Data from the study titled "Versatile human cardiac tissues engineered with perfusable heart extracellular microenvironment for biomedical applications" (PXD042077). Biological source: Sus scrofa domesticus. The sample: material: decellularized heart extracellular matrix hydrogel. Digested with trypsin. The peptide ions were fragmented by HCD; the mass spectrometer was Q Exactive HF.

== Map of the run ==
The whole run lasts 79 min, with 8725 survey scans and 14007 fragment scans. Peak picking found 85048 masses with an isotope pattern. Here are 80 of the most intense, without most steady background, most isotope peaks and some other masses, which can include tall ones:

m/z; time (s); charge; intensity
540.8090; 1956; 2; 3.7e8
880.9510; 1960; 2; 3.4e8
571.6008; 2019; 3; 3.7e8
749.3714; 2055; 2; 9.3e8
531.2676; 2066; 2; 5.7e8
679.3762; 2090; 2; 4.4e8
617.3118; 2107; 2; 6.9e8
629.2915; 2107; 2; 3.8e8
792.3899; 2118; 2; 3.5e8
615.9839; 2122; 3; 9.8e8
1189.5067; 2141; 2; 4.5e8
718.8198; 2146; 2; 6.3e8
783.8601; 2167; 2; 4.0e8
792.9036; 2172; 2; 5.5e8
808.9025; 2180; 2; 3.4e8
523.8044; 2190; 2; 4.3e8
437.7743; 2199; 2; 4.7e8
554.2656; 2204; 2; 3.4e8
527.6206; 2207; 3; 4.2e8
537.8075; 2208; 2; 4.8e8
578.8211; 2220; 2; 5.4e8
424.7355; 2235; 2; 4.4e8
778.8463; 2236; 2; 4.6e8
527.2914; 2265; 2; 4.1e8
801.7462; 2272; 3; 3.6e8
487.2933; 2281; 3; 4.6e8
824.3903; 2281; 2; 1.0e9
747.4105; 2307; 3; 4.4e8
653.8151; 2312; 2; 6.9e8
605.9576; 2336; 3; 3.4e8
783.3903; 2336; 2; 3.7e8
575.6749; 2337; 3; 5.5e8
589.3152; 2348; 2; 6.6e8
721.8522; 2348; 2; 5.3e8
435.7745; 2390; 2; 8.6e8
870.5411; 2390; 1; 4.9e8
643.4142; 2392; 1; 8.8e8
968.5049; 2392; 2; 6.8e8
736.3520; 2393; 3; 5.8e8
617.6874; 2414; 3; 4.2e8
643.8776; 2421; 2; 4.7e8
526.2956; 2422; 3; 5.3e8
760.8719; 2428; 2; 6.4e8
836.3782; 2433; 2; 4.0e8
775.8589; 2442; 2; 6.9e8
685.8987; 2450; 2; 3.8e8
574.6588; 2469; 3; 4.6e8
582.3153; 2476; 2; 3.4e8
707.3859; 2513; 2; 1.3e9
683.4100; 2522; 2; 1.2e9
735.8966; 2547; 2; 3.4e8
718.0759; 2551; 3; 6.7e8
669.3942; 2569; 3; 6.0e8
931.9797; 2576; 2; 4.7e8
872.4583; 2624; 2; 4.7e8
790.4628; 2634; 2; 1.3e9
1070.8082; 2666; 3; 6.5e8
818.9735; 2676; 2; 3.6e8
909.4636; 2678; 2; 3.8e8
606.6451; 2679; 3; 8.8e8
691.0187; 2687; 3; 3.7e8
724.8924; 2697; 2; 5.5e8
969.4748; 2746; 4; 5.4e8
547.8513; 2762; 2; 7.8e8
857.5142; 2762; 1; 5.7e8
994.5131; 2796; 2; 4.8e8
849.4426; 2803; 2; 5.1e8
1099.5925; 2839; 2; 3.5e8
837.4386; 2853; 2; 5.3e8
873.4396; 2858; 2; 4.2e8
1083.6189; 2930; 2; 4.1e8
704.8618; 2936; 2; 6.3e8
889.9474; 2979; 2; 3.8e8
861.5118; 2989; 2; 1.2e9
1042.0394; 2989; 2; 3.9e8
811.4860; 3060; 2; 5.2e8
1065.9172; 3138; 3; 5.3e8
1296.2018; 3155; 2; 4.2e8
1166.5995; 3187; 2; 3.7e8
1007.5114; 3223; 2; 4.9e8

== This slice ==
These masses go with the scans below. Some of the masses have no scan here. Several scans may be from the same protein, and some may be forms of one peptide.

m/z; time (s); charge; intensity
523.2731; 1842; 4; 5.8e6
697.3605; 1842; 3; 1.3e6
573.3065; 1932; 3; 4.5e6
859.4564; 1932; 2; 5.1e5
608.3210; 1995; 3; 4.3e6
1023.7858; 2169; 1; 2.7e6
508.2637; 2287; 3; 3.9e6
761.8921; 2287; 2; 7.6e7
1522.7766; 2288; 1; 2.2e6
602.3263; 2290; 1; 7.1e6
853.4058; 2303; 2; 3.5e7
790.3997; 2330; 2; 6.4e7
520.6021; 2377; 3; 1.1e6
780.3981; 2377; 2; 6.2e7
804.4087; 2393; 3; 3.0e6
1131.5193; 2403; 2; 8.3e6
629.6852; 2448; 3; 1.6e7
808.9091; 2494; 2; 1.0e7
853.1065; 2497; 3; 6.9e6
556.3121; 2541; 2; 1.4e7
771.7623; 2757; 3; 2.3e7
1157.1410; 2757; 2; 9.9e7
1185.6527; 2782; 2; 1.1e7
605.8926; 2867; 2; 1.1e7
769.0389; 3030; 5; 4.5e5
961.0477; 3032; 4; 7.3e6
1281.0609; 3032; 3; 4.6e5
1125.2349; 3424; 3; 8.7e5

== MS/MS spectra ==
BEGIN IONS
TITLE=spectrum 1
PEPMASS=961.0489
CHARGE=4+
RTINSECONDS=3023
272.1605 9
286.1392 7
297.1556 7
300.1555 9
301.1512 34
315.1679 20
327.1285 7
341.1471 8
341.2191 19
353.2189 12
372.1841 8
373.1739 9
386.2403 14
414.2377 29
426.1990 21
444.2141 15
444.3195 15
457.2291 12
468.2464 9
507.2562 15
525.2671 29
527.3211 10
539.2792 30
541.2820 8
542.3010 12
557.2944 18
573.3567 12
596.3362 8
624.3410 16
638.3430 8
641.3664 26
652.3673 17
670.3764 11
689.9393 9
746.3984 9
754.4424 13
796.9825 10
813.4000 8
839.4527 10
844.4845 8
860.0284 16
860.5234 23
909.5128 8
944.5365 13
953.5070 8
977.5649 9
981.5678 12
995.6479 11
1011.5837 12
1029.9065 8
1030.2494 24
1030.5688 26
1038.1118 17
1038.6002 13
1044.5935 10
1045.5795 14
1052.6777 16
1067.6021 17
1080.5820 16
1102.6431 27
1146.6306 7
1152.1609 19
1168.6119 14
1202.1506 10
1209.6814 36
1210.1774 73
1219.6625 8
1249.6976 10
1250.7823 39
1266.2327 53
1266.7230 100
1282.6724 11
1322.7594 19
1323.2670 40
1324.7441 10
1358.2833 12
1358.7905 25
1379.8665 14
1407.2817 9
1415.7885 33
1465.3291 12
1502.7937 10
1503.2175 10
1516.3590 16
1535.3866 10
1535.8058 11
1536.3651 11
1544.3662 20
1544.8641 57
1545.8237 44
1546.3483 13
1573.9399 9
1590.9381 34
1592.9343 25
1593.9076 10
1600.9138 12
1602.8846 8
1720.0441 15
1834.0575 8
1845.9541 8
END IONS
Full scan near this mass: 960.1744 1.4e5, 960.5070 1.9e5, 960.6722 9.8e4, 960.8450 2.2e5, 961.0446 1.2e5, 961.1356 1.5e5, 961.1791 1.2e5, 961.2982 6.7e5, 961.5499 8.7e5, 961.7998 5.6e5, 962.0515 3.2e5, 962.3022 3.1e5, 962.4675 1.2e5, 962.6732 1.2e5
Suggested sequence: VQLSNVLGTVDAILDVEIQDKPDKPTGPIVIEALLK
How sure: high, 99%
From: Titin (A0A8D0P1X1)
Explained peaks:
444.3195 y4
573.3567 y5
995.6479 y9
1052.6777 y10
1250.7823 y12
689.9393 y13^2
1590.9381 y15
860.0284 y16^2
1834.0575 y17
981.5678 y18^2
1038.1118 y19^2
1102.6431 y20^2
1152.1609 y21^2
1209.6814 y22^2
1266.2327 y23^2
844.4845 y23^3
1322.7594 y24^2
1358.2833 y25^2
1415.7885 y26^2
1465.3291 y27^2
1544.3662 y29^2
1029.9065 y29^3
1600.9138 y30^2
1067.6021 y30^3
341.2191 b3
542.3010 b5
641.3664 b6
754.4424 b7
1011.5837 b10
1573.9399 y15-17
1407.2817 y26-17^2
1535.3866 y29-18^2
525.2671 b5-17
624.3410 b6-17
272.1605 internal-LGT
286.1392 internal-VDA
297.1556 internal-LSN-18
300.1555 internal-DAI
301.1512 internal-SNV
315.1679 internal-LSN
373.1739 internal-GTVD
414.2377 internal-LSNV
457.2291 internal-LDVE
860.5234 y16^2 13C
1030.2494 y29^3 13C
1210.1774 y22^2 13C
1323.2670 y24^2 13C
1358.7905 y25^2 13C
1544.8641 y29^2 13C

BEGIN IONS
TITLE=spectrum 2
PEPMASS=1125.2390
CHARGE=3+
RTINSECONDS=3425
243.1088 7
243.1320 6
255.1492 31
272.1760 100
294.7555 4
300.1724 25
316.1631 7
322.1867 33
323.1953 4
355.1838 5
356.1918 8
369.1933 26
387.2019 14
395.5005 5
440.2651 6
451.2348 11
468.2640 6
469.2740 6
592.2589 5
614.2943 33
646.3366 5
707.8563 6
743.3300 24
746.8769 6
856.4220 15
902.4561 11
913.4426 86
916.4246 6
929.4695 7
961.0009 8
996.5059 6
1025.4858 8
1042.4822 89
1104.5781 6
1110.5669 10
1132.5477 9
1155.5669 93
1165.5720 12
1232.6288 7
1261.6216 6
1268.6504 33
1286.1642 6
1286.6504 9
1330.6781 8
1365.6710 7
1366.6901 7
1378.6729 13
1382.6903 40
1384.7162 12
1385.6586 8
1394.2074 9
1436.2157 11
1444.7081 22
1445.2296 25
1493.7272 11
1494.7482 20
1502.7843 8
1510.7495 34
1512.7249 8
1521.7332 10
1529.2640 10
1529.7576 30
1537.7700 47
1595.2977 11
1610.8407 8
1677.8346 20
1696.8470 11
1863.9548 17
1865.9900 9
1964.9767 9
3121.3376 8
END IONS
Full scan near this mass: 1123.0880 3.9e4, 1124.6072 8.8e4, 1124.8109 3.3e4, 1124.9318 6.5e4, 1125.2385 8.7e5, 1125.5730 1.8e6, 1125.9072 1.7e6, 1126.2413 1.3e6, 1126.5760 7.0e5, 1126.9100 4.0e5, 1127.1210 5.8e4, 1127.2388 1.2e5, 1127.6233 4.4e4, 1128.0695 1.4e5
Suggested sequence: WISVTTDEIRETVFSVQNLIEGLEYEFR
How sure: high, 99%
From: Titin (A0A8D0P1X1)
Explained peaks:
322.1867 y2
451.2348 y3
614.2943 y4
743.3300 y5
856.4220 y6
913.4426 y7
1042.4822 y8
1155.5669 y9
1268.6504 y10
1382.6903 y11
1510.7495 y12
1696.8470 y14
1286.1642 y21^2
1394.2074 y23^2
1444.7081 y24^2
1537.7700 y26^2
300.1724 b2
387.2019 b3
1330.6781 b11
1677.8346 b14
1863.9548 b16
996.5059 b17^2
1365.6710 y11-17
1493.7272 y12-17
746.8769 y12-18^2
1385.6586 y23-17^2
1436.2157 y24-17^2
1529.2640 y26-17^2
369.1933 b3-18
468.2640 b4-18
707.8563 b12-17^2
272.1760 a2
243.1088 internal-QN
243.1320 internal-EI
356.1918 internal-QNL
469.2740 internal-QNLI
1529.7576 y26-17^2 13C

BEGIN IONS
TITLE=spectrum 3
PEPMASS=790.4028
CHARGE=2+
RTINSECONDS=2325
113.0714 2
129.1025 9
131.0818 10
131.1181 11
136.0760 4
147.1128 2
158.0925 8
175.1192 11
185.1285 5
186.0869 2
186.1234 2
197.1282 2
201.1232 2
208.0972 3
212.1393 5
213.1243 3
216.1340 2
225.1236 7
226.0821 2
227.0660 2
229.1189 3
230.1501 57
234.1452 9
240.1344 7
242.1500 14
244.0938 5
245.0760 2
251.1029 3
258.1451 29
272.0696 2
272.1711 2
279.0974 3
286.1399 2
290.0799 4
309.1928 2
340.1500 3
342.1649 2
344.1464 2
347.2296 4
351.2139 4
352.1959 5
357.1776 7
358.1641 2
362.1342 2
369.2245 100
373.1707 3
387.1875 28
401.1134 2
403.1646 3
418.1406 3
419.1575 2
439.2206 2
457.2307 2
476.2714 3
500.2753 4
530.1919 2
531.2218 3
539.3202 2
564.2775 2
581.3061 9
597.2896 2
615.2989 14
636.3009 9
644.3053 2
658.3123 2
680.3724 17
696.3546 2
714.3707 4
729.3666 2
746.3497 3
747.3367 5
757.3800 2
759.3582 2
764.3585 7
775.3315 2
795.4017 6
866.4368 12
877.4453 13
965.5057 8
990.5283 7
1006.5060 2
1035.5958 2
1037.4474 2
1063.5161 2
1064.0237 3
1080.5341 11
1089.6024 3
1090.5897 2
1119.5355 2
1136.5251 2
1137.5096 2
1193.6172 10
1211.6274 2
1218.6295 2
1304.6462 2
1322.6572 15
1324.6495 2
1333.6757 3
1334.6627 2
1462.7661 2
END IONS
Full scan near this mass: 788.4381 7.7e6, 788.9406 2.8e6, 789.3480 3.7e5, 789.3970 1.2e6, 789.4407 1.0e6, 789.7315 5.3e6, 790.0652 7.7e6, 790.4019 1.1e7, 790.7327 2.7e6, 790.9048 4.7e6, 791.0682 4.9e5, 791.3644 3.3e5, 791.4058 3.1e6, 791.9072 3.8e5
Suggested sequence: (+57.02)-TVELDVADVPDPPR
How sure: medium, 70%
Close rivals: another sequence or form - very low, 30%
From: Titin (A0A8D0P1X1), if the peptide is right
Explained peaks:
175.1192 y1
272.1711 y2
369.2245 y3
581.3061 y5
680.3724 y6
795.4017 y7
866.4368 y8
965.5057 y9
1080.5341 y10
1193.6172 y11
1322.6572 y12
258.1451 b2
387.1875 b3
500.2753 b4
615.2989 b5
714.3707 b6
158.0925 y1-17
351.2139 y3-18
352.1959 y3-17
564.2775 y5-17
1063.5161 y10-17
1304.6462 y12-18
240.1344 b2-18
597.2896 b5-18
696.3546 b6-18
131.0818 a1
230.1501 a2
197.1282 internal-VP
201.1232 internal-VE-28
229.1189 internal-VE
286.1399 internal-DVA
340.1500 internal-ELD-18
358.1641 internal-ELD
457.2307 internal-VELD

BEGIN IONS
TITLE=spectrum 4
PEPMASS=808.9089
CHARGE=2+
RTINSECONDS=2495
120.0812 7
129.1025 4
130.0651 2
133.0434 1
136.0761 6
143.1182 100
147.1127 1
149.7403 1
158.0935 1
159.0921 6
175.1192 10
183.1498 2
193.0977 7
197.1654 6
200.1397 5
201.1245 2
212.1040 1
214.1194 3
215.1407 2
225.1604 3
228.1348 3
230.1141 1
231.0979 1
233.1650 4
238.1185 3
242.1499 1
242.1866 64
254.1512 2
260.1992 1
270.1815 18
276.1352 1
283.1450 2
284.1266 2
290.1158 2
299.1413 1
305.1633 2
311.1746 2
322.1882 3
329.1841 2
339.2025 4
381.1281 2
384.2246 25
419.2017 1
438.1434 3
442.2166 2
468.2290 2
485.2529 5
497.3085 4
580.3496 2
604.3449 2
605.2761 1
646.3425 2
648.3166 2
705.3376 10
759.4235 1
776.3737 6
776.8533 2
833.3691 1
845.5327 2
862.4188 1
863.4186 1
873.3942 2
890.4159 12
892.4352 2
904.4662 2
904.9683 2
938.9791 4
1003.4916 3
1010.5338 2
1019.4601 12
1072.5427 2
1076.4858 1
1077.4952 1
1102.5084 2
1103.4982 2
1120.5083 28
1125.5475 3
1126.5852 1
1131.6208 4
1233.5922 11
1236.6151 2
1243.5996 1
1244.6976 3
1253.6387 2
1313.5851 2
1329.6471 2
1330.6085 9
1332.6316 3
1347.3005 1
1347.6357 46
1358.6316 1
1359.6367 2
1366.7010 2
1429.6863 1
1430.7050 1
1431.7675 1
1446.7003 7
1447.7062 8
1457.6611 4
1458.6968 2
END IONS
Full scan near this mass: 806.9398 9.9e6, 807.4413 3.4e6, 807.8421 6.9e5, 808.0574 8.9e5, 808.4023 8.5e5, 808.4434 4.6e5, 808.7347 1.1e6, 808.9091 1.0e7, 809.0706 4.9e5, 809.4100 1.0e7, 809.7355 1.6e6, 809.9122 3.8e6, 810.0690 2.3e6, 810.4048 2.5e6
Suggested sequence: (+57.02)-IVNLTENAGYYFR
How sure: fairly high, 85%
Close rivals: another sequence or form - very low, 15%
From: Titin (A0A8D0P1X1)
Explained peaks:
175.1192 y1
322.1882 y2
485.2529 y3
648.3166 y4
705.3376 y5
776.3737 y6
890.4159 y7
1019.4601 y8
1120.5083 y9
1233.5922 y10
1347.6357 y11
1446.7003 y12
270.1815 b2
384.2246 b3
497.3085 b4
158.0935 y1-17
305.1633 y2-17
468.2290 y3-17
873.3942 y7-17
1330.6085 y11-17
1429.6863 y12-17
580.3496 b5-18
143.1182 a1
242.1866 a2
200.1397 internal-NL-28
214.1194 internal-VN
215.1407 internal-LT
228.1348 internal-NL
231.0979 internal-TE
311.1746 internal-NLT-18
329.1841 internal-NLT
120.0812 F immonium
136.0761 Y immonium
1447.7062 y12 13C

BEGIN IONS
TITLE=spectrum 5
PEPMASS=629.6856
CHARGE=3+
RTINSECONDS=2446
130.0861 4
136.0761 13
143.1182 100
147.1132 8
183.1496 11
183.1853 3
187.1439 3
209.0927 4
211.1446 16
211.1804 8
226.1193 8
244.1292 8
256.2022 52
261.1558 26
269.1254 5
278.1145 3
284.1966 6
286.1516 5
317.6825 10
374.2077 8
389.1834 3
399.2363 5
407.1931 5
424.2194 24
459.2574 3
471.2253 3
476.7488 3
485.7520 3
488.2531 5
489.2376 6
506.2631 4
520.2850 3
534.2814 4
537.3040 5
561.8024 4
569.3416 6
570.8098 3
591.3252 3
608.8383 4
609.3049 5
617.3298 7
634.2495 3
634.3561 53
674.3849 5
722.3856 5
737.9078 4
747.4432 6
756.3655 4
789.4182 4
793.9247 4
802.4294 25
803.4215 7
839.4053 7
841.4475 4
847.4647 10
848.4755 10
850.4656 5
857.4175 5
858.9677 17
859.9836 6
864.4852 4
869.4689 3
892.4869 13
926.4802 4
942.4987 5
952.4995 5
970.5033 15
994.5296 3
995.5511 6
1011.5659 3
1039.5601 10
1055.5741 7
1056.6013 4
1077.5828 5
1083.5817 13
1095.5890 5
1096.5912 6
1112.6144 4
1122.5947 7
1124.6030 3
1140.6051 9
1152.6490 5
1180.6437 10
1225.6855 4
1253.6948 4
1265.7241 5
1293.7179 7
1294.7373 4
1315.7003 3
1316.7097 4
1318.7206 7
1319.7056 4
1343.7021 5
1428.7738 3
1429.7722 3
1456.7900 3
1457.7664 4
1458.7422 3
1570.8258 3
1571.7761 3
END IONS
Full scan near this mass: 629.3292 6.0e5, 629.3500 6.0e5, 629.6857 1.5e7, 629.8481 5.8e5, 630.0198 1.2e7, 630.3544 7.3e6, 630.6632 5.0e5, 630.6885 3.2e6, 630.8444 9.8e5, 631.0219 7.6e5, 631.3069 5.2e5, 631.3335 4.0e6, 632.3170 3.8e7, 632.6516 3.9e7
Suggested sequence: (+57.02)-LLERPPEFTLPLYNK
How sure: medium, 80%
Close rivals: another sequence or form - very low, 20%
From: Titin (A0A8D0P1X1), if the peptide is right
Explained peaks:
147.1132 y1
261.1558 y2
424.2194 y3
537.3040 y4
634.3561 y5
317.6825 y5^2
747.4432 y6
995.5511 y8
1124.6030 y9
1318.7206 y11
737.9078 y12^2
802.4294 y13^2
858.9677 y14^2
284.1966 b2
569.3416 b4
892.4869 b7
1039.5601 b8
520.2850 b8^2
1140.6051 b9
570.8098 b9^2
1253.6948 b10
130.0861 y1-17
244.1292 y2-17
407.1931 y3-17
617.3298 y5-17
1456.7900 y12-18
1457.7664 y12-17
793.9247 y13-17^2
850.4656 y14-17^2
1122.5947 b9-18
561.8024 b9-18^2
143.1182 a1
256.2022 a2
1011.5659 a8
1112.6144 a9
183.1496 internal-LP-28
211.1446 internal-LP
278.1145 internal-YN
286.1516 internal-ER
374.2077 internal-PLY
399.2363 internal-LER
459.2574 internal-FTLP
471.2253 internal-PPEF
488.2531 internal-PLYN
136.0761 Y immonium

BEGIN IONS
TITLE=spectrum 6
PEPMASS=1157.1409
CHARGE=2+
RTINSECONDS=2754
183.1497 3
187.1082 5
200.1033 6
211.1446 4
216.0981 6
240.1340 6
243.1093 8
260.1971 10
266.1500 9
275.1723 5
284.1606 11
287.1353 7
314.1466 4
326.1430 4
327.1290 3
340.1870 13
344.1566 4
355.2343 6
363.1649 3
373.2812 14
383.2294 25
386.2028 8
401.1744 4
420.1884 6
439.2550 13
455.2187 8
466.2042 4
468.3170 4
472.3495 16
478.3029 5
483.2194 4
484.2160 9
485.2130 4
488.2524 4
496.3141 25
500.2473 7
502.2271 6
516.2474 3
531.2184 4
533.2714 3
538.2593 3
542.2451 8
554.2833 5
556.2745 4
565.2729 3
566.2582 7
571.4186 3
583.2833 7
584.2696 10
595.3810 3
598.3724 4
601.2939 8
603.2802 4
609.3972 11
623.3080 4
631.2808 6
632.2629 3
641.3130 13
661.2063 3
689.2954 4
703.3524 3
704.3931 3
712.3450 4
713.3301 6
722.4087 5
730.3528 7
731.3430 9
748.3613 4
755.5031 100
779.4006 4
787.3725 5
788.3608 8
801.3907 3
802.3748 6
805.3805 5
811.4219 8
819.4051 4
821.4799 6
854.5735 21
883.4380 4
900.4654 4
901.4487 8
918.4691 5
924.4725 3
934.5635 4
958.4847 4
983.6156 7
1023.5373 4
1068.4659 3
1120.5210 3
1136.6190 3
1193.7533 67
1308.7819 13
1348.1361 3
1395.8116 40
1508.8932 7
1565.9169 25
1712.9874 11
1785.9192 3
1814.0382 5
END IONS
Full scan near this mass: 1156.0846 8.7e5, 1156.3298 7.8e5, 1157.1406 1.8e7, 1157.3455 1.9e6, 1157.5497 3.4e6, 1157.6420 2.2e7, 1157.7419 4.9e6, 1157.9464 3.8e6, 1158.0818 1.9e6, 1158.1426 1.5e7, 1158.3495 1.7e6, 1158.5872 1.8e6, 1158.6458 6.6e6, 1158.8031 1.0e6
Suggested sequence: VSAQNTFGISDPLEVPSVVIIK
How sure: high, 99%
From: Titin (A0A8D0P1X1)
Explained peaks:
260.1971 y2
373.2812 y3
472.3495 y4
571.4186 y5
755.5031 y7
854.5735 y8
983.6156 y9
1193.7533 y11
1308.7819 y12
1395.8116 y13
1508.8932 y14
1565.9169 y15
1712.9874 y16
1814.0382 y17
187.1082 b2
386.2028 b4
500.2473 b5
601.2939 b6
748.3613 b7
805.3805 b8
918.4691 b9
1120.5210 b11
240.1340 b3-18
483.2194 b5-17
583.2833 b6-18
584.2696 b6-17
730.3528 b7-18
731.3430 b7-17
787.3725 b8-18
788.3608 b8-17
900.4654 b9-18
901.4487 b9-17
183.1497 internal-PL-28
200.1033 internal-AQ
211.1446 internal-PL
216.0981 internal-NT
243.1093 internal-QN
266.1500 internal-VPS-18
284.1606 internal-VPS
287.1353 internal-SAQ
314.1466 internal-AQN
340.1870 internal-PLE
344.1566 internal-QNT
363.1649 internal-NTF
383.2294 internal-VPSV
420.1884 internal-NTFG
439.2550 internal-PLEV
496.3141 internal-PSVVI
609.3972 internal-PSVVII

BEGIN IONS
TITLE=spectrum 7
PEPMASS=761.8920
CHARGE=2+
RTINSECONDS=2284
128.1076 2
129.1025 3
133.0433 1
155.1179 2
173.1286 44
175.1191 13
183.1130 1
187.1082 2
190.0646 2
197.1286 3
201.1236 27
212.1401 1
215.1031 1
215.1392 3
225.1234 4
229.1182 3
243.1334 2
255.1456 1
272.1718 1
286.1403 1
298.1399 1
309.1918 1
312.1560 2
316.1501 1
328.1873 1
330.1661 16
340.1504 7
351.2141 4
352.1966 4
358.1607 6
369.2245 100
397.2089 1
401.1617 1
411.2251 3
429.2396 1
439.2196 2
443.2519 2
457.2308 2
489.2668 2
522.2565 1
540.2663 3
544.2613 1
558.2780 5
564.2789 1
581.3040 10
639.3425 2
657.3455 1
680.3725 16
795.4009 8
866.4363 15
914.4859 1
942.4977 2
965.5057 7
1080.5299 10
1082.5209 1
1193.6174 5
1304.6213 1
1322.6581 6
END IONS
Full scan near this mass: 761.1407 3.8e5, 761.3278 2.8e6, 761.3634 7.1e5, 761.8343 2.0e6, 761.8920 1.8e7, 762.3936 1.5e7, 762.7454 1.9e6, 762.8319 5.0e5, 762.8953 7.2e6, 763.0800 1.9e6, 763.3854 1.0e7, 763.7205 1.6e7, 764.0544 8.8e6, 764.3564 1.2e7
Suggested sequence: TVELDVADVPDPPR
How sure: high, 99%
From: Titin (A0A8D0P1X1)
Explained peaks:
175.1191 y1
272.1718 y2
369.2245 y3
581.3040 y5
680.3725 y6
795.4009 y7
866.4363 y8
965.5057 y9
1080.5299 y10
1193.6174 y11
1322.6581 y12
201.1236 b2
330.1661 b3
443.2519 b4
558.2780 b5
657.3455 b6
255.1456 y2-17
351.2141 y3-18
352.1966 y3-17
564.2789 y5-17
183.1130 b2-18
312.1560 b3-18
540.2663 b5-18
173.1286 a2
187.1082 internal-DV-28
197.1286 internal-VP
215.1031 internal-DV
215.1392 internal-EL-28
225.1234 internal-EL-18
229.1182 internal-VE
243.1334 internal-EL
286.1403 internal-DVA
328.1873 internal-LDV
340.1504 internal-ELD-18
358.1607 internal-ELD
457.2308 internal-VELD

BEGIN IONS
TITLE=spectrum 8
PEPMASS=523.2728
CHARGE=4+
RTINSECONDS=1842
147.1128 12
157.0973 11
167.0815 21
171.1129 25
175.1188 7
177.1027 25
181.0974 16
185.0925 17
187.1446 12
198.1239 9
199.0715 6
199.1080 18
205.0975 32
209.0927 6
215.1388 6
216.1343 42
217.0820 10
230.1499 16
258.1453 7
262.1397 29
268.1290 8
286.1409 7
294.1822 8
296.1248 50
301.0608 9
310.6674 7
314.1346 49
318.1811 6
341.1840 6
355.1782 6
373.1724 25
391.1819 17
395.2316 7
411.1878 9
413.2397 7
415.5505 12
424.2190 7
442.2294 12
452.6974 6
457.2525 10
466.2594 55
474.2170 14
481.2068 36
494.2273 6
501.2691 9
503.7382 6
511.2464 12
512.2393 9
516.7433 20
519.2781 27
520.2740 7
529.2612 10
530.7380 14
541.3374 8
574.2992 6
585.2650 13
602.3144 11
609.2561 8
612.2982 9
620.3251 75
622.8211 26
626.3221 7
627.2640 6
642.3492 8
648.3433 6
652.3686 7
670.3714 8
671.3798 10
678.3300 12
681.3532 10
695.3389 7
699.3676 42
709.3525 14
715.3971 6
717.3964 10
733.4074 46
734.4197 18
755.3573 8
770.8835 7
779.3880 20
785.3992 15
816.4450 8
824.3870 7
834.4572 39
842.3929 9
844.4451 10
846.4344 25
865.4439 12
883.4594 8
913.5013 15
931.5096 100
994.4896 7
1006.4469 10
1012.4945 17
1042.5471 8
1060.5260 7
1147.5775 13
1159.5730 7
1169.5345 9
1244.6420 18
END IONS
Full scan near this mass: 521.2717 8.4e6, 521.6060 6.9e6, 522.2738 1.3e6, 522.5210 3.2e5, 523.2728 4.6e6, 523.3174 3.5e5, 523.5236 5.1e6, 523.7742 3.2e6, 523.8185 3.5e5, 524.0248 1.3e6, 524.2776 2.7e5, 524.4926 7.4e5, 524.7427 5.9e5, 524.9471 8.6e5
Suggested sequence: FGLSKPSEPSEPTITKEDK
How sure: high, 99%
From: Titin (A0A8D0P1X1)
Explained peaks:
147.1128 y1
262.1397 y2
391.1819 y3
519.2781 y4
620.3251 y5
310.6674 y5^2
733.4074 y6
834.4572 y7
931.5096 y8
466.2594 y8^2
1147.5775 y10
574.2992 y10^2
1244.6420 y11
622.8211 y11^2
415.5505 y11^3
779.3880 y14^2
648.3433 y18^3
205.0975 b2
318.1811 b3
717.3964 b7
846.4344 b8
1159.5730 b11
373.1724 y3-18
501.2691 y4-18
602.3144 y5-18
715.3971 y6-18
816.4450 y7-18
913.5013 y8-18
457.2525 y8-18^2
1042.5471 y9-18
678.3300 y12-18^2
177.1027 a2
157.0973 internal-PS-28
167.0815 internal-PS-18
171.1129 internal-GL
181.0974 internal-PT-18
185.0925 internal-PS
187.1446 internal-TI-28
198.1239 internal-SK-18
199.0715 internal-SE-18
199.1080 internal-PT
215.1388 internal-TI
216.1343 internal-SK
217.0820 internal-SE
230.1499 internal-TK
258.1453 internal-KE
296.1248 internal-PSE-18
314.1346 internal-PSE
411.1878 internal-PSEP
413.2397 internal-PTIT
442.2294 internal-KPSE
474.2170 internal-TKED
512.2393 internal-PSEPT
541.3374 internal-PTITK
627.2640 internal-PSEPSE

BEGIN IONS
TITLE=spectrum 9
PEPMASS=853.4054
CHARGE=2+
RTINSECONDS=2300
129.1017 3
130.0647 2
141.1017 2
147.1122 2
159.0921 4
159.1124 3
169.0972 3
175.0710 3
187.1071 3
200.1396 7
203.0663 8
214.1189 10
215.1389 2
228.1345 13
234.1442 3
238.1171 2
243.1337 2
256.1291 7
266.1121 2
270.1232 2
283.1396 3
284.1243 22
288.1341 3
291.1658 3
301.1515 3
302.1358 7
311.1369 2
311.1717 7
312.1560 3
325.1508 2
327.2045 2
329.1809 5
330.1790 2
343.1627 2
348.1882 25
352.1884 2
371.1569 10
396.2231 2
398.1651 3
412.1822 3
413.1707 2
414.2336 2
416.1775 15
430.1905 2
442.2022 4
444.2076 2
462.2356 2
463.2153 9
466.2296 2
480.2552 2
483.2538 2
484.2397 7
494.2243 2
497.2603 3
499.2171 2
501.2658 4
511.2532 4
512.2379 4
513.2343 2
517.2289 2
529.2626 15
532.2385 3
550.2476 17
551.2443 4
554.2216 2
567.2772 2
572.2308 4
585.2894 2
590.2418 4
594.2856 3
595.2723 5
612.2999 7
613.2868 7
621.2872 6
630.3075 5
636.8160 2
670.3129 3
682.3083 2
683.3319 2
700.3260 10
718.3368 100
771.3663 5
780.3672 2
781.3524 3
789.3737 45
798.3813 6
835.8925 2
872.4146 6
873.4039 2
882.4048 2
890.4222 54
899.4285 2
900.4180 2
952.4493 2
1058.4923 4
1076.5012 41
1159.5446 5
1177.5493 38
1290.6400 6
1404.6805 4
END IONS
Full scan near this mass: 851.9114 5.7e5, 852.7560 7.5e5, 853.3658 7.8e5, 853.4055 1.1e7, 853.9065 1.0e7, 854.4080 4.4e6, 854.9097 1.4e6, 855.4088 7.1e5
Suggested sequence: DSVNLTWTAPASDGGSK
How sure: high, 99%
From: Titin (A0A8D0P1X1)
Explained peaks:
147.1122 y1
234.1442 y2
291.1658 y3
348.1882 y4
463.2153 y5
550.2476 y6
621.2872 y7
718.3368 y8
789.3737 y9
890.4222 y10
1076.5012 y11
1177.5493 y12
1290.6400 y13
1404.6805 y14
203.0663 b2
302.1358 b3
416.1775 b4
529.2626 b5
630.3075 b6
129.1017 y1-18
330.1790 y4-18
532.2385 y6-18
700.3260 y8-18
771.3663 y9-18
872.4146 y10-18
873.4039 y10-17
1058.4923 y11-18
1159.5446 y12-18
636.8160 y13-18^2
284.1243 b3-18
398.1651 b4-18
511.2532 b5-18
512.2379 b5-17
612.2999 b6-18
613.2868 b6-17
798.3813 b7-18
899.4285 b8-18
900.4180 b8-17
175.0710 a2
501.2658 a5
141.1017 internal-AP-28
159.1124 internal-SV-28
169.0972 internal-AP
187.1071 internal-SV
200.1396 internal-NL-28
214.1189 internal-VN
215.1389 internal-LT
228.1345 internal-NL
238.1171 internal-PAS-18
256.1291 internal-PAS
270.1232 internal-TW-18
283.1396 internal-SVN-18
288.1341 internal-TW
301.1515 internal-SVN
311.1717 internal-NLT-18
327.2045 internal-VNL
329.1809 internal-NLT
371.1569 internal-PASD
414.2336 internal-SVNL
159.0921 W immonium

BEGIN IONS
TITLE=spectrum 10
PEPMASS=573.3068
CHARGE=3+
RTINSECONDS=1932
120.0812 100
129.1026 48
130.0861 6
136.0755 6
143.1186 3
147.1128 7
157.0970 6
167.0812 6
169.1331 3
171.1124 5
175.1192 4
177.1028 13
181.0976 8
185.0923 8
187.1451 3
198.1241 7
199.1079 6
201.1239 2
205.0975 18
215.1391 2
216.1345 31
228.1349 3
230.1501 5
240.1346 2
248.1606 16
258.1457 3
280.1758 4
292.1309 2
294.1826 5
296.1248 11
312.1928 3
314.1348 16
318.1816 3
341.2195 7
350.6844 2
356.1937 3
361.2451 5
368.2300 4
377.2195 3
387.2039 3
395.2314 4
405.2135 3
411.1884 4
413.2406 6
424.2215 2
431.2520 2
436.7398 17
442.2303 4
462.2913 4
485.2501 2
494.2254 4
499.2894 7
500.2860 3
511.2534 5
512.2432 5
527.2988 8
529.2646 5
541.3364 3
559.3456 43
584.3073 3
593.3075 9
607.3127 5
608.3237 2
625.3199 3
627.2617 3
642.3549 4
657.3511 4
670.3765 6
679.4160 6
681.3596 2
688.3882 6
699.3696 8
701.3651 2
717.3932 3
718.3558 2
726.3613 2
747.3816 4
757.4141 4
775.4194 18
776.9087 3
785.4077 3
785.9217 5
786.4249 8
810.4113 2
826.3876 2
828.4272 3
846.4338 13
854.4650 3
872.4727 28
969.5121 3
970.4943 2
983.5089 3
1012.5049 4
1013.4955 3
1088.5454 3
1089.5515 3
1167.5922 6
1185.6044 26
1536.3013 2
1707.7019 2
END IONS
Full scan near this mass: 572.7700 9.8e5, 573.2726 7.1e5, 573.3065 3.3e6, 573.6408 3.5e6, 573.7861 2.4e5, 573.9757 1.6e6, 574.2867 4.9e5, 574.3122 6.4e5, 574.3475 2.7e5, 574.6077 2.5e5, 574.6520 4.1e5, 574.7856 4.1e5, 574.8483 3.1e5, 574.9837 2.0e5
Compared with scan 8, this peptide measures about 372.16 Da lighter. The peaks in common include that scan's b2, b3, b7, b8 and y1. Shifted by that mass, divided by the ion's charge: scan 8's y5 to 248.1606 (y2 here), y6 to 361.2451 (y3 here), y7 to 462.2913 (y4 here), y8 to 559.3456 (y5 here), y8^2 to 280.1758 (y5^2 here).
Suggested sequence: FGLSKPSEPSEPTITK
How sure: high, 99%
From: Titin (A0A8D0P1X1)
Explained peaks:
147.1128 y1
248.1606 y2
361.2451 y3
462.2913 y4
559.3456 y5
280.1758 y5^2
688.3882 y6
775.4194 y7
872.4727 y8
436.7398 y8^2
1088.5454 y10
1185.6044 y11
593.3075 y11^2
657.3511 y12^2
757.4141 y14^2
785.9217 y15^2
205.0975 b2
318.1816 b3
405.2135 b4
717.3932 b7
846.4338 b8
129.1026 y1-18
130.0861 y1-17
230.1501 y2-18
541.3364 y5-18
670.3765 y6-18
854.4650 y8-18
983.5089 y9-18
1167.5922 y11-18
776.9087 y15-18^2
387.2039 b4-18
350.6844 b7-17^2
828.4272 b8-18
1012.5049 b10-18
1013.4955 b10-17
177.1028 a2
377.2195 a4
143.1186 internal-GL-28
157.0970 internal-PS-28
167.0812 internal-PS-18
171.1124 internal-GL
181.0976 internal-PT-18
185.0923 internal-PS
187.1451 internal-TI-28
198.1241 internal-SK-18
199.1079 internal-PT
201.1239 internal-LS
215.1391 internal-TI
216.1345 internal-SK
240.1346 internal-GLS-18
258.1457 internal-GLS
294.1826 internal-PTI-18
296.1248 internal-PSE-18
312.1928 internal-PTI
314.1348 internal-PSE
411.1884 internal-PSEP
413.2406 internal-PTIT
442.2303 internal-KPSE
625.3199 internal-PSEPTI
627.2617 internal-PSEPSE
120.0812 F immonium
786.4249 y15^2 13C
1089.5515 y10 13C

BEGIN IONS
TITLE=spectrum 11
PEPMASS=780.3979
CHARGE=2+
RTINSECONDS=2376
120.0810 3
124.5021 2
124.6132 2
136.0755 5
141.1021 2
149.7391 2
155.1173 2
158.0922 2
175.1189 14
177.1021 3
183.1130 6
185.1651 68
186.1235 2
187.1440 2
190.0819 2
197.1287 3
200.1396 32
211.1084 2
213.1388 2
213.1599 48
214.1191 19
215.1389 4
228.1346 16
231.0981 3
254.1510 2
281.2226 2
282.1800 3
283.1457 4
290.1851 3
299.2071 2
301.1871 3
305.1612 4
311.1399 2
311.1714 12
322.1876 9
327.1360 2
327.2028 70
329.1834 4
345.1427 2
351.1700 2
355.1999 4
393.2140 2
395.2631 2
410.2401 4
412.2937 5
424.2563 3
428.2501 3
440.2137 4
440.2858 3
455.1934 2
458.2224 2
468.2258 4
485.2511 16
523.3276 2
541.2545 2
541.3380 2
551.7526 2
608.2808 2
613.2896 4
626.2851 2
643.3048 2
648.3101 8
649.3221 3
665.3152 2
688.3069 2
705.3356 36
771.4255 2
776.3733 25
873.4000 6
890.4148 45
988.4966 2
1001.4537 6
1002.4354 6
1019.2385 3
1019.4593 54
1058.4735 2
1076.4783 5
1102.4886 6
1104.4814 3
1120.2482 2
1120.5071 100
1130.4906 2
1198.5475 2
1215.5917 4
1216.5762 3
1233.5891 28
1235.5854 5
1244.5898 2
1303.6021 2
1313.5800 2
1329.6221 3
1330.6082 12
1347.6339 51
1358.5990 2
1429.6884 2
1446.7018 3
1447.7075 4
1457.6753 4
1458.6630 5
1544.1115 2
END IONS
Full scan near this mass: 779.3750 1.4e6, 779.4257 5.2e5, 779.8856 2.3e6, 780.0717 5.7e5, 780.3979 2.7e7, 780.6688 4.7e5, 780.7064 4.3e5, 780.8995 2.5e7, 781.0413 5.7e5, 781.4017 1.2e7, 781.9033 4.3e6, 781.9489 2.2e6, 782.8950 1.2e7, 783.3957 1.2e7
Relative to scan 4, the neutral mass is about 57.02 Da lighter. Recurring here: scan 4's y5, y6, y7, y8, y9, y10, y11 and y12. Moved by the same mass: scan 4's b2 to 213.1599, b3 to 327.2028, b4 to 440.2858.
Suggested sequence: IVNLTENAGYYFR
How sure: high, 99%
From: Titin (A0A8D0P1X1)
Explained peaks:
175.1189 y1
322.1876 y2
485.2511 y3
648.3101 y4
705.3356 y5
776.3733 y6
890.4148 y7
1019.4593 y8
1120.5071 y9
1233.5891 y10
1347.6339 y11
1446.7018 y12
213.1599 b2
327.2028 b3
440.2858 b4
541.3380 b5
158.0922 y1-17
305.1612 y2-17
468.2258 y3-17
688.3069 y5-17
1001.4537 y8-18
1002.4354 y8-17
1102.4886 y9-18
551.7526 y9-18^2
1329.6221 y11-18
1330.6082 y11-17
665.3152 y11-18^2
1429.6884 y12-17
523.3276 b5-18
185.1651 a2
299.2071 a3
412.2937 a4
186.1235 internal-VN-28
187.1440 internal-LT-28
197.1287 internal-LT-18
200.1396 internal-NL-28
214.1191 internal-VN
215.1389 internal-LT
228.1346 internal-NL
231.0981 internal-TE
283.1457 internal-YF-28
311.1399 internal-YF
311.1714 internal-NLT-18
327.1360 internal-YY
329.1834 internal-NLT
345.1427 internal-TEN
428.2501 internal-VNLT
455.1934 internal-AGYY
458.2224 internal-NLTE
120.0810 F immonium
136.0755 Y immonium
1447.7075 y12 13C

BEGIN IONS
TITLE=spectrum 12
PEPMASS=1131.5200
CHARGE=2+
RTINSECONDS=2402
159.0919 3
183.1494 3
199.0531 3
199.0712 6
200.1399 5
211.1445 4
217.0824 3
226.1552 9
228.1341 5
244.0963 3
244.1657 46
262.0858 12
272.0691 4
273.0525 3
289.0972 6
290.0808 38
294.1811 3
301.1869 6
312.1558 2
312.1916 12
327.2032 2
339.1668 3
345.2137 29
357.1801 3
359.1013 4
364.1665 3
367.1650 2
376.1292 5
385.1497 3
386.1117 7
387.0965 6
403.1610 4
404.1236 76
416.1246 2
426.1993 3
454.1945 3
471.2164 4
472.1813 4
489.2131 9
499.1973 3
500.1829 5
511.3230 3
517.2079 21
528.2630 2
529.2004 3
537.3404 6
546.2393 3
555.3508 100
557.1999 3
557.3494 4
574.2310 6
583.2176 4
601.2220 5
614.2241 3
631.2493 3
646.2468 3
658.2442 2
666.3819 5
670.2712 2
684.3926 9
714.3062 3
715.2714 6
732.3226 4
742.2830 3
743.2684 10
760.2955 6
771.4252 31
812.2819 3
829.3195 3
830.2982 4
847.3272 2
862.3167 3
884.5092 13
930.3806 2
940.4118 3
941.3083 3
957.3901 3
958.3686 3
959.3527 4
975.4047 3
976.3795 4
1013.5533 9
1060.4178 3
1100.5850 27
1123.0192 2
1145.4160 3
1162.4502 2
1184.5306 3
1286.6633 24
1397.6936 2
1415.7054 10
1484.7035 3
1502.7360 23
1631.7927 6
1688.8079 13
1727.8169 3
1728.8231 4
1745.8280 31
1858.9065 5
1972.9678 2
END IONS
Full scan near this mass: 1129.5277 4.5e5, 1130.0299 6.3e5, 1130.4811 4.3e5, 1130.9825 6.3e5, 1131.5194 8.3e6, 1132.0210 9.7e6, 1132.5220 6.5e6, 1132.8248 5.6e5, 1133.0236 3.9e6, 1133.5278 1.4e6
Suggested sequence: C(+57.02)ENLGGESEWSEISEPITPK
How sure: high, 99%
From: Titin (A0A8D0P1X1)
Explained peaks:
244.1657 y2
345.2137 y3
555.3508 y5
684.3926 y6
771.4252 y7
884.5092 y8
1013.5533 y9
1100.5850 y10
1286.6633 y11
1415.7054 y12
1502.7360 y13
1631.7927 y14
1688.8079 y15
1745.8280 y16
1858.9065 y17
1972.9678 y18
290.0808 b2
404.1236 b3
517.2079 b4
574.2310 b5
631.2493 b6
760.2955 b7
847.3272 b8
1162.4502 b10
226.1552 y2-18
327.2032 y3-18
537.3404 y5-18
666.3819 y6-18
1397.6936 y12-18
1727.8169 y16-18
272.0691 b2-18
386.1117 b3-18
387.0965 b3-17
499.1973 b4-18
500.1829 b4-17
557.1999 b5-17
614.2241 b6-17
742.2830 b7-18
743.2684 b7-17
829.3195 b8-18
830.2982 b8-17
1145.4160 b10-17
262.0858 a2
376.1292 a3
489.2131 a4
183.1494 internal-PI-28
199.0712 internal-ES-18
200.1399 internal-NL-28
211.1445 internal-PI
217.0824 internal-ES
228.1341 internal-NL
294.1811 internal-PIT-18
312.1916 internal-PIT
339.1668 internal-ENL-18
357.1801 internal-ENL
385.1497 internal-SEW-18
403.1610 internal-SEW
159.0919 W immonium
1728.8231 y16-18 13C

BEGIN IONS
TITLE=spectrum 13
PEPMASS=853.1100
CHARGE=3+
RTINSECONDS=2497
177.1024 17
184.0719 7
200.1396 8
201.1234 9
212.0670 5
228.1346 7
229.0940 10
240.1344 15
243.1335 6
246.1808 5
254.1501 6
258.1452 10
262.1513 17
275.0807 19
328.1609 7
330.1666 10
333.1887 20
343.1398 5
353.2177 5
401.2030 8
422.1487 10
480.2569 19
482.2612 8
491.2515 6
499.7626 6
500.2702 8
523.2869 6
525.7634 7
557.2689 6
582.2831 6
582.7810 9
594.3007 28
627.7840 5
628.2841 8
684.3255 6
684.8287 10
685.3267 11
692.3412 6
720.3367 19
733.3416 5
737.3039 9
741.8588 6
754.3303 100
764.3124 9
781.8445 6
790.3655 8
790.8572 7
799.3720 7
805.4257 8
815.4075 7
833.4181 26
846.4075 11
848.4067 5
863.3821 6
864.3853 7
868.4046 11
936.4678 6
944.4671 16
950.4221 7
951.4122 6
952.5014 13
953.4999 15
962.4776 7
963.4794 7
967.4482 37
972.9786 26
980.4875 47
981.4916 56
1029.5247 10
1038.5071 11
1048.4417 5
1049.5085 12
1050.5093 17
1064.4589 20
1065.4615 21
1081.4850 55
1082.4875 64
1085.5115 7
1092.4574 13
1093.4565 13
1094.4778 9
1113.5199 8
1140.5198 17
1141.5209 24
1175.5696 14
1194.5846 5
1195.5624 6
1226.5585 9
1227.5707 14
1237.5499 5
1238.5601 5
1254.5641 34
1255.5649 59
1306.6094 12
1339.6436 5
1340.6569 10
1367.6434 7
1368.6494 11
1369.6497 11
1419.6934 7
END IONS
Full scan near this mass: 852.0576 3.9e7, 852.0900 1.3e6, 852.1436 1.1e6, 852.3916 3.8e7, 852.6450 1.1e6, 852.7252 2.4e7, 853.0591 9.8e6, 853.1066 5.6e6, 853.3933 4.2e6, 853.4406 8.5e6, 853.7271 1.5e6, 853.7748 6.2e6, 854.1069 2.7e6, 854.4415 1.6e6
Suggested sequence: VASIEIGPVSGQIMHAVSEEGGYVK
How sure: fairly high, 90%
From: Titin (A0A8D0P1X1)
Explained peaks:
246.1808 y2
523.2869 y5
868.4046 y8
1038.5071 y10
1175.5696 y11
1306.6094 y12
1419.6934 y13
846.4075 y16^2
944.4671 y18^2
972.9786 y19^2
1029.5247 y20^2
258.1452 b3
500.2702 b5
240.1344 b3-18
353.2177 b4-18
482.2612 b5-18

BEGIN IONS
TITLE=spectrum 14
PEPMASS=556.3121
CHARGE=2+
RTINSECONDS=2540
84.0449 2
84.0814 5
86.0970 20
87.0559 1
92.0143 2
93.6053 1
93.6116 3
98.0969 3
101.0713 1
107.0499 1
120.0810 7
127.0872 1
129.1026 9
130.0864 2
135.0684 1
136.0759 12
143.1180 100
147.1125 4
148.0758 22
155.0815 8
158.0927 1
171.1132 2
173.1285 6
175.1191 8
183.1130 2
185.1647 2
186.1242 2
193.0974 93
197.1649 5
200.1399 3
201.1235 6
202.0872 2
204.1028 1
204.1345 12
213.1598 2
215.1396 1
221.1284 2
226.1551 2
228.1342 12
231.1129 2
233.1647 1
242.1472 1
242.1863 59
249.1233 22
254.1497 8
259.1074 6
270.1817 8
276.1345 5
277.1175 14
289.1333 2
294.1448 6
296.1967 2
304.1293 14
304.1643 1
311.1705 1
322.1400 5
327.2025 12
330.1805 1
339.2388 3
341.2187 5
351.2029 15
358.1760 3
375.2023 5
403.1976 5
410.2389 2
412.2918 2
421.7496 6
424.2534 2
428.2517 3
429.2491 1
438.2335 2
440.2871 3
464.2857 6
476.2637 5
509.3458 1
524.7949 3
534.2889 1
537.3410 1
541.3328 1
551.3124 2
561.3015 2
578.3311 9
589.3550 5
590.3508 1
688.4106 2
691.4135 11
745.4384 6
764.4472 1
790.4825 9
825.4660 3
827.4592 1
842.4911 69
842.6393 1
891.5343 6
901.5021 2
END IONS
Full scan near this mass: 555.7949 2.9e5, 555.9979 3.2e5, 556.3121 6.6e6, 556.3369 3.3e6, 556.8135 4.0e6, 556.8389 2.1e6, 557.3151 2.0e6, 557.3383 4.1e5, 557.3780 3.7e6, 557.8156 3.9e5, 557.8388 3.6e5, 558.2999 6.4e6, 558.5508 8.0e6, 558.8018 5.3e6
Suggested sequence: (+57.02)-YTVINLFGK
How sure: fairly high, 90%
From: Titin (A0A8D0P1X1)
Explained peaks:
147.1125 y1
204.1345 y2
351.2029 y3
464.2857 y4
578.3311 y5
691.4135 y6
790.4825 y7
891.5343 y8
322.1400 b2
534.2889 b4
129.1026 y1-18
130.0864 y1-17
186.1242 y2-18
561.3015 y5-17
304.1293 b2-18
403.1976 b3-18
193.0974 a1
294.1448 a2
327.2025 internal-VIN
341.2187 internal-INL
375.2023 internal-NLF
428.2517 internal-TVIN
440.2871 internal-VINL
84.0814 K-17 immonium
86.0970 L/I immonium
87.0559 N immonium
120.0810 F immonium
136.0759 Y immonium

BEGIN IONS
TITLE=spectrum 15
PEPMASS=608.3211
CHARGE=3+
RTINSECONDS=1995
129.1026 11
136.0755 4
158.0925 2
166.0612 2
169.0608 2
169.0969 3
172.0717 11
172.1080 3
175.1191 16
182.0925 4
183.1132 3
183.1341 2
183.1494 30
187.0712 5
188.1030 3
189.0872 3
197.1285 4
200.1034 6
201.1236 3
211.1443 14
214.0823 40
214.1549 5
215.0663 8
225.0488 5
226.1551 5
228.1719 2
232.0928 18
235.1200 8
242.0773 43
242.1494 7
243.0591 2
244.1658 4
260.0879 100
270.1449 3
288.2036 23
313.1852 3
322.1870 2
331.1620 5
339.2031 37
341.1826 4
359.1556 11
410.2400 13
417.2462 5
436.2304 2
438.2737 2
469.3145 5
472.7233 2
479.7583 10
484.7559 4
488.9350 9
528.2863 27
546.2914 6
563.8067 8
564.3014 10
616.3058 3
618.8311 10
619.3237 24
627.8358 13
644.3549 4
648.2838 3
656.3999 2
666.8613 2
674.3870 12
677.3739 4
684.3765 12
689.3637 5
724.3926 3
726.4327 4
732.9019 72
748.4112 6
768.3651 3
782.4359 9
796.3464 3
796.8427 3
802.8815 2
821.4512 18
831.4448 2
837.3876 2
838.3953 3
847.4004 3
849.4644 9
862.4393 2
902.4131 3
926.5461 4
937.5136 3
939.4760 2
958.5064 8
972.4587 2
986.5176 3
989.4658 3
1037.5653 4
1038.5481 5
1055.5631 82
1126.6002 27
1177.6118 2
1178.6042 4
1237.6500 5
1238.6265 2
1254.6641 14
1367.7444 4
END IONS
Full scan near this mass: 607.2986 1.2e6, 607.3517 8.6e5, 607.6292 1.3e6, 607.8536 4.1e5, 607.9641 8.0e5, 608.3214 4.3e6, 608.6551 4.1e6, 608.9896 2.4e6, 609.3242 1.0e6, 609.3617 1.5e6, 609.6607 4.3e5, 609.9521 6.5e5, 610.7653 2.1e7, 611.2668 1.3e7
Suggested sequence: (+57.02)-SDVPIQAPHFKEELR
How sure: medium, 75%
Close rivals: another sequence or form - very low, 25%
From: Titin (A0A8D0P1X1), if the peptide is right
Explained peaks:
175.1191 y1
288.2036 y2
417.2462 y3
546.2914 y4
674.3870 y5
821.4512 y6
958.5064 y7
479.7583 y7^2
1055.5631 y8
528.2863 y8^2
1126.6002 y9
563.8067 y9^2
1254.6641 y10
627.8358 y10^2
1367.7444 y11
684.3765 y11^2
732.9019 y12^2
488.9350 y12^3
782.4359 y13^2
260.0879 b2
359.1556 b3
158.0925 y1-17
618.8311 y10-18^2
619.3237 y10-17^2
724.3926 y12-17^2
831.4448 y14-17^2
242.0773 b2-18
232.0928 a2
331.1620 a3
169.0969 internal-AP
172.1080 internal-QA-28
183.1494 internal-PI-28
197.1285 internal-VP
200.1034 internal-QA
211.1443 internal-PI
214.1549 internal-IQ-28
235.1200 internal-PH
242.1494 internal-IQ
313.1852 internal-IQA
339.2031 internal-PIQ
410.2400 internal-PIQA
438.2737 internal-VPIQ
644.3549 internal-PIQAPH
768.3651 internal-PHFKEE

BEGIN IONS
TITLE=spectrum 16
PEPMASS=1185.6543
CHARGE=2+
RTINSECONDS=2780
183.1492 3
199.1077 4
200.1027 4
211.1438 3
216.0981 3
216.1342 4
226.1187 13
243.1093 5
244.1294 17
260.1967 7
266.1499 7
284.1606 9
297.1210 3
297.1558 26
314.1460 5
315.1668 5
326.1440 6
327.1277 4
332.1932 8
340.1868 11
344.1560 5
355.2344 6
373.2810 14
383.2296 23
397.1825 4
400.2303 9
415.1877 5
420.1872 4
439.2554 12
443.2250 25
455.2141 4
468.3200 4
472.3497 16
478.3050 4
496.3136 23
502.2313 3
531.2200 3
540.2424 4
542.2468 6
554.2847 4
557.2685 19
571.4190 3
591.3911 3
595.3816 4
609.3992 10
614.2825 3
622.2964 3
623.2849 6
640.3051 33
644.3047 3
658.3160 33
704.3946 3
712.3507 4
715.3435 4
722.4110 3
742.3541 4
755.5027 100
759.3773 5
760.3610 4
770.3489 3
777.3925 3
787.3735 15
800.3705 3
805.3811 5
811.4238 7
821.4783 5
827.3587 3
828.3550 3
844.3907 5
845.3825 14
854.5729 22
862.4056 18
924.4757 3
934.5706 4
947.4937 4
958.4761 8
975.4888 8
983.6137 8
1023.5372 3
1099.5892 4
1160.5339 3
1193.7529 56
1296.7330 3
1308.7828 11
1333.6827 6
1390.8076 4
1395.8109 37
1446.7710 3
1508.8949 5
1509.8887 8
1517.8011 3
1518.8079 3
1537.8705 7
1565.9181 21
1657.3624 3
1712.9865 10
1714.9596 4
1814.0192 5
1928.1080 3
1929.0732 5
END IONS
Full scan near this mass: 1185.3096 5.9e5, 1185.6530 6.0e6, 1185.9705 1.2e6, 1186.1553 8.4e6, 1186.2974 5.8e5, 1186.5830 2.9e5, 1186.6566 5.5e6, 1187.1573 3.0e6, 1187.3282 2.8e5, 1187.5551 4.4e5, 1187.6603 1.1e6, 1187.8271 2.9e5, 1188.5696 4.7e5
Relative to scan 6, the neutral mass is about 57.03 Da heavier. Shared peaks include scan 6's y9, y11, y12, y13, y14, y15, y16 and y17. Moved by the same mass: scan 6's b2 to 244.1294, b4 to 443.2250, b5 to 557.2685, b6 to 658.3160, b7 to 805.3811.
Suggested sequence: (+57.02)-VSAQNTFGISDPLEVPSVVIIK
How sure: medium, 70%
Close rivals: another sequence or form - very low, 30%
From: Titin (A0A8D0P1X1), if the peptide is right
Explained peaks:
260.1967 y2
373.2810 y3
472.3497 y4
571.4190 y5
755.5027 y7
854.5729 y8
983.6137 y9
1193.7529 y11
1308.7828 y12
1395.8109 y13
1508.8949 y14
1565.9181 y15
1712.9865 y16
1814.0192 y17
244.1294 b2
315.1668 b3
443.2250 b4
557.2685 b5
658.3160 b6
805.3811 b7
862.4056 b8
975.4888 b9
226.1187 b2-18
297.1558 b3-18
540.2424 b5-17
640.3051 b6-18
787.3735 b7-18
844.3907 b8-18
845.3825 b8-17
216.1342 a2
777.3925 a7
947.4937 a9
183.1492 internal-PL-28
200.1027 internal-AQ
211.1438 internal-PL
216.0981 internal-NT
243.1093 internal-QN
266.1499 internal-VPS-18
284.1606 internal-VPS
314.1460 internal-AQN
326.1440 internal-QNT-18
340.1868 internal-PLE
344.1560 internal-QNT
383.2296 internal-VPSV
420.1872 internal-NTFG
439.2554 internal-PLEV
455.2141 internal-DPLE
496.3136 internal-PSVVI
609.3992 internal-PSVVII
1509.8887 y14 13C

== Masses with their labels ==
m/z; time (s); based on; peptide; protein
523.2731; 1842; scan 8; FGLSKPSEPSEPTITKEDK; Titin (A0A8D0P1X1)
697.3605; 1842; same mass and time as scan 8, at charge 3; FGLSKPSEPSEPTITKEDK; Titin (A0A8D0P1X1)
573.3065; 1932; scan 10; FGLSKPSEPSEPTITK; Titin (A0A8D0P1X1)
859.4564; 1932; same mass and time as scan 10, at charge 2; FGLSKPSEPSEPTITK; Titin (A0A8D0P1X1)
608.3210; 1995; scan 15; (+57.02)-SDVPIQAPHFKEELR (uncertain); Titin (A0A8D0P1X1), if the peptide is right
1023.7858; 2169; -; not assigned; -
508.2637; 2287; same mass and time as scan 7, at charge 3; TVELDVADVPDPPR; Titin (A0A8D0P1X1)
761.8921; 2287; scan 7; TVELDVADVPDPPR; Titin (A0A8D0P1X1)
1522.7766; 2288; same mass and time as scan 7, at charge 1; TVELDVADVPDPPR; Titin (A0A8D0P1X1)
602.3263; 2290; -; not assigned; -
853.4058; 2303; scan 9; DSVNLTWTAPASDGGSK; Titin (A0A8D0P1X1)
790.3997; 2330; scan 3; (+57.02)-TVELDVADVPDPPR (uncertain); Titin (A0A8D0P1X1), if the peptide is right
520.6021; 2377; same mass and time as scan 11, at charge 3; IVNLTENAGYYFR; Titin (A0A8D0P1X1)
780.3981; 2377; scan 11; IVNLTENAGYYFR; Titin (A0A8D0P1X1)
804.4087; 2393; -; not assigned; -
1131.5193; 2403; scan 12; C(+57.02)ENLGGESEWSEISEPITPK; Titin (A0A8D0P1X1)
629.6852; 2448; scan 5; (+57.02)-LLERPPEFTLPLYNK (uncertain); Titin (A0A8D0P1X1), if the peptide is right
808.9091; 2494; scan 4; (+57.02)-IVNLTENAGYYFR; Titin (A0A8D0P1X1)
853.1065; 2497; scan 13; VASIEIGPVSGQIMHAVSEEGGYVK; Titin (A0A8D0P1X1)
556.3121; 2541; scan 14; (+57.02)-YTVINLFGK; Titin (A0A8D0P1X1)
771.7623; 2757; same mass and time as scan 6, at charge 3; VSAQNTFGISDPLEVPSVVIIK; Titin (A0A8D0P1X1)
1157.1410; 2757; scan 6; VSAQNTFGISDPLEVPSVVIIK; Titin (A0A8D0P1X1)
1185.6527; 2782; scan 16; (+57.02)-VSAQNTFGISDPLEVPSVVIIK (uncertain); Titin (A0A8D0P1X1), if the peptide is right
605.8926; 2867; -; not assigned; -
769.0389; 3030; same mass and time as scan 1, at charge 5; VQLSNVLGTVDAILDVEIQDKPDKPTGPIVIEALLK; Titin (A0A8D0P1X1)
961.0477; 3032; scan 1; VQLSNVLGTVDAILDVEIQDKPDKPTGPIVIEALLK; Titin (A0A8D0P1X1)
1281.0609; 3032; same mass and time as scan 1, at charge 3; VQLSNVLGTVDAILDVEIQDKPDKPTGPIVIEALLK; Titin (A0A8D0P1X1)
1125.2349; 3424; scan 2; WISVTTDEIRETVFSVQNLIEGLEYEFR; Titin (A0A8D0P1X1)

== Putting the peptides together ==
- Scans 1, 2, 4, 6, 7, 8, 9, 10, 11, 12, 13 and 14: 11 peptides of Titin (A0A8D0P1X1). These scans cover residues 24310-24345, 24393-24427, 24479-24506, 24509-24528, 24721-24734, 24744-24760, 24787-24795, 24808-24826 and 25170-25194 of its 27034 residues. Scans 3, 5, 15 and 16 may belong here too.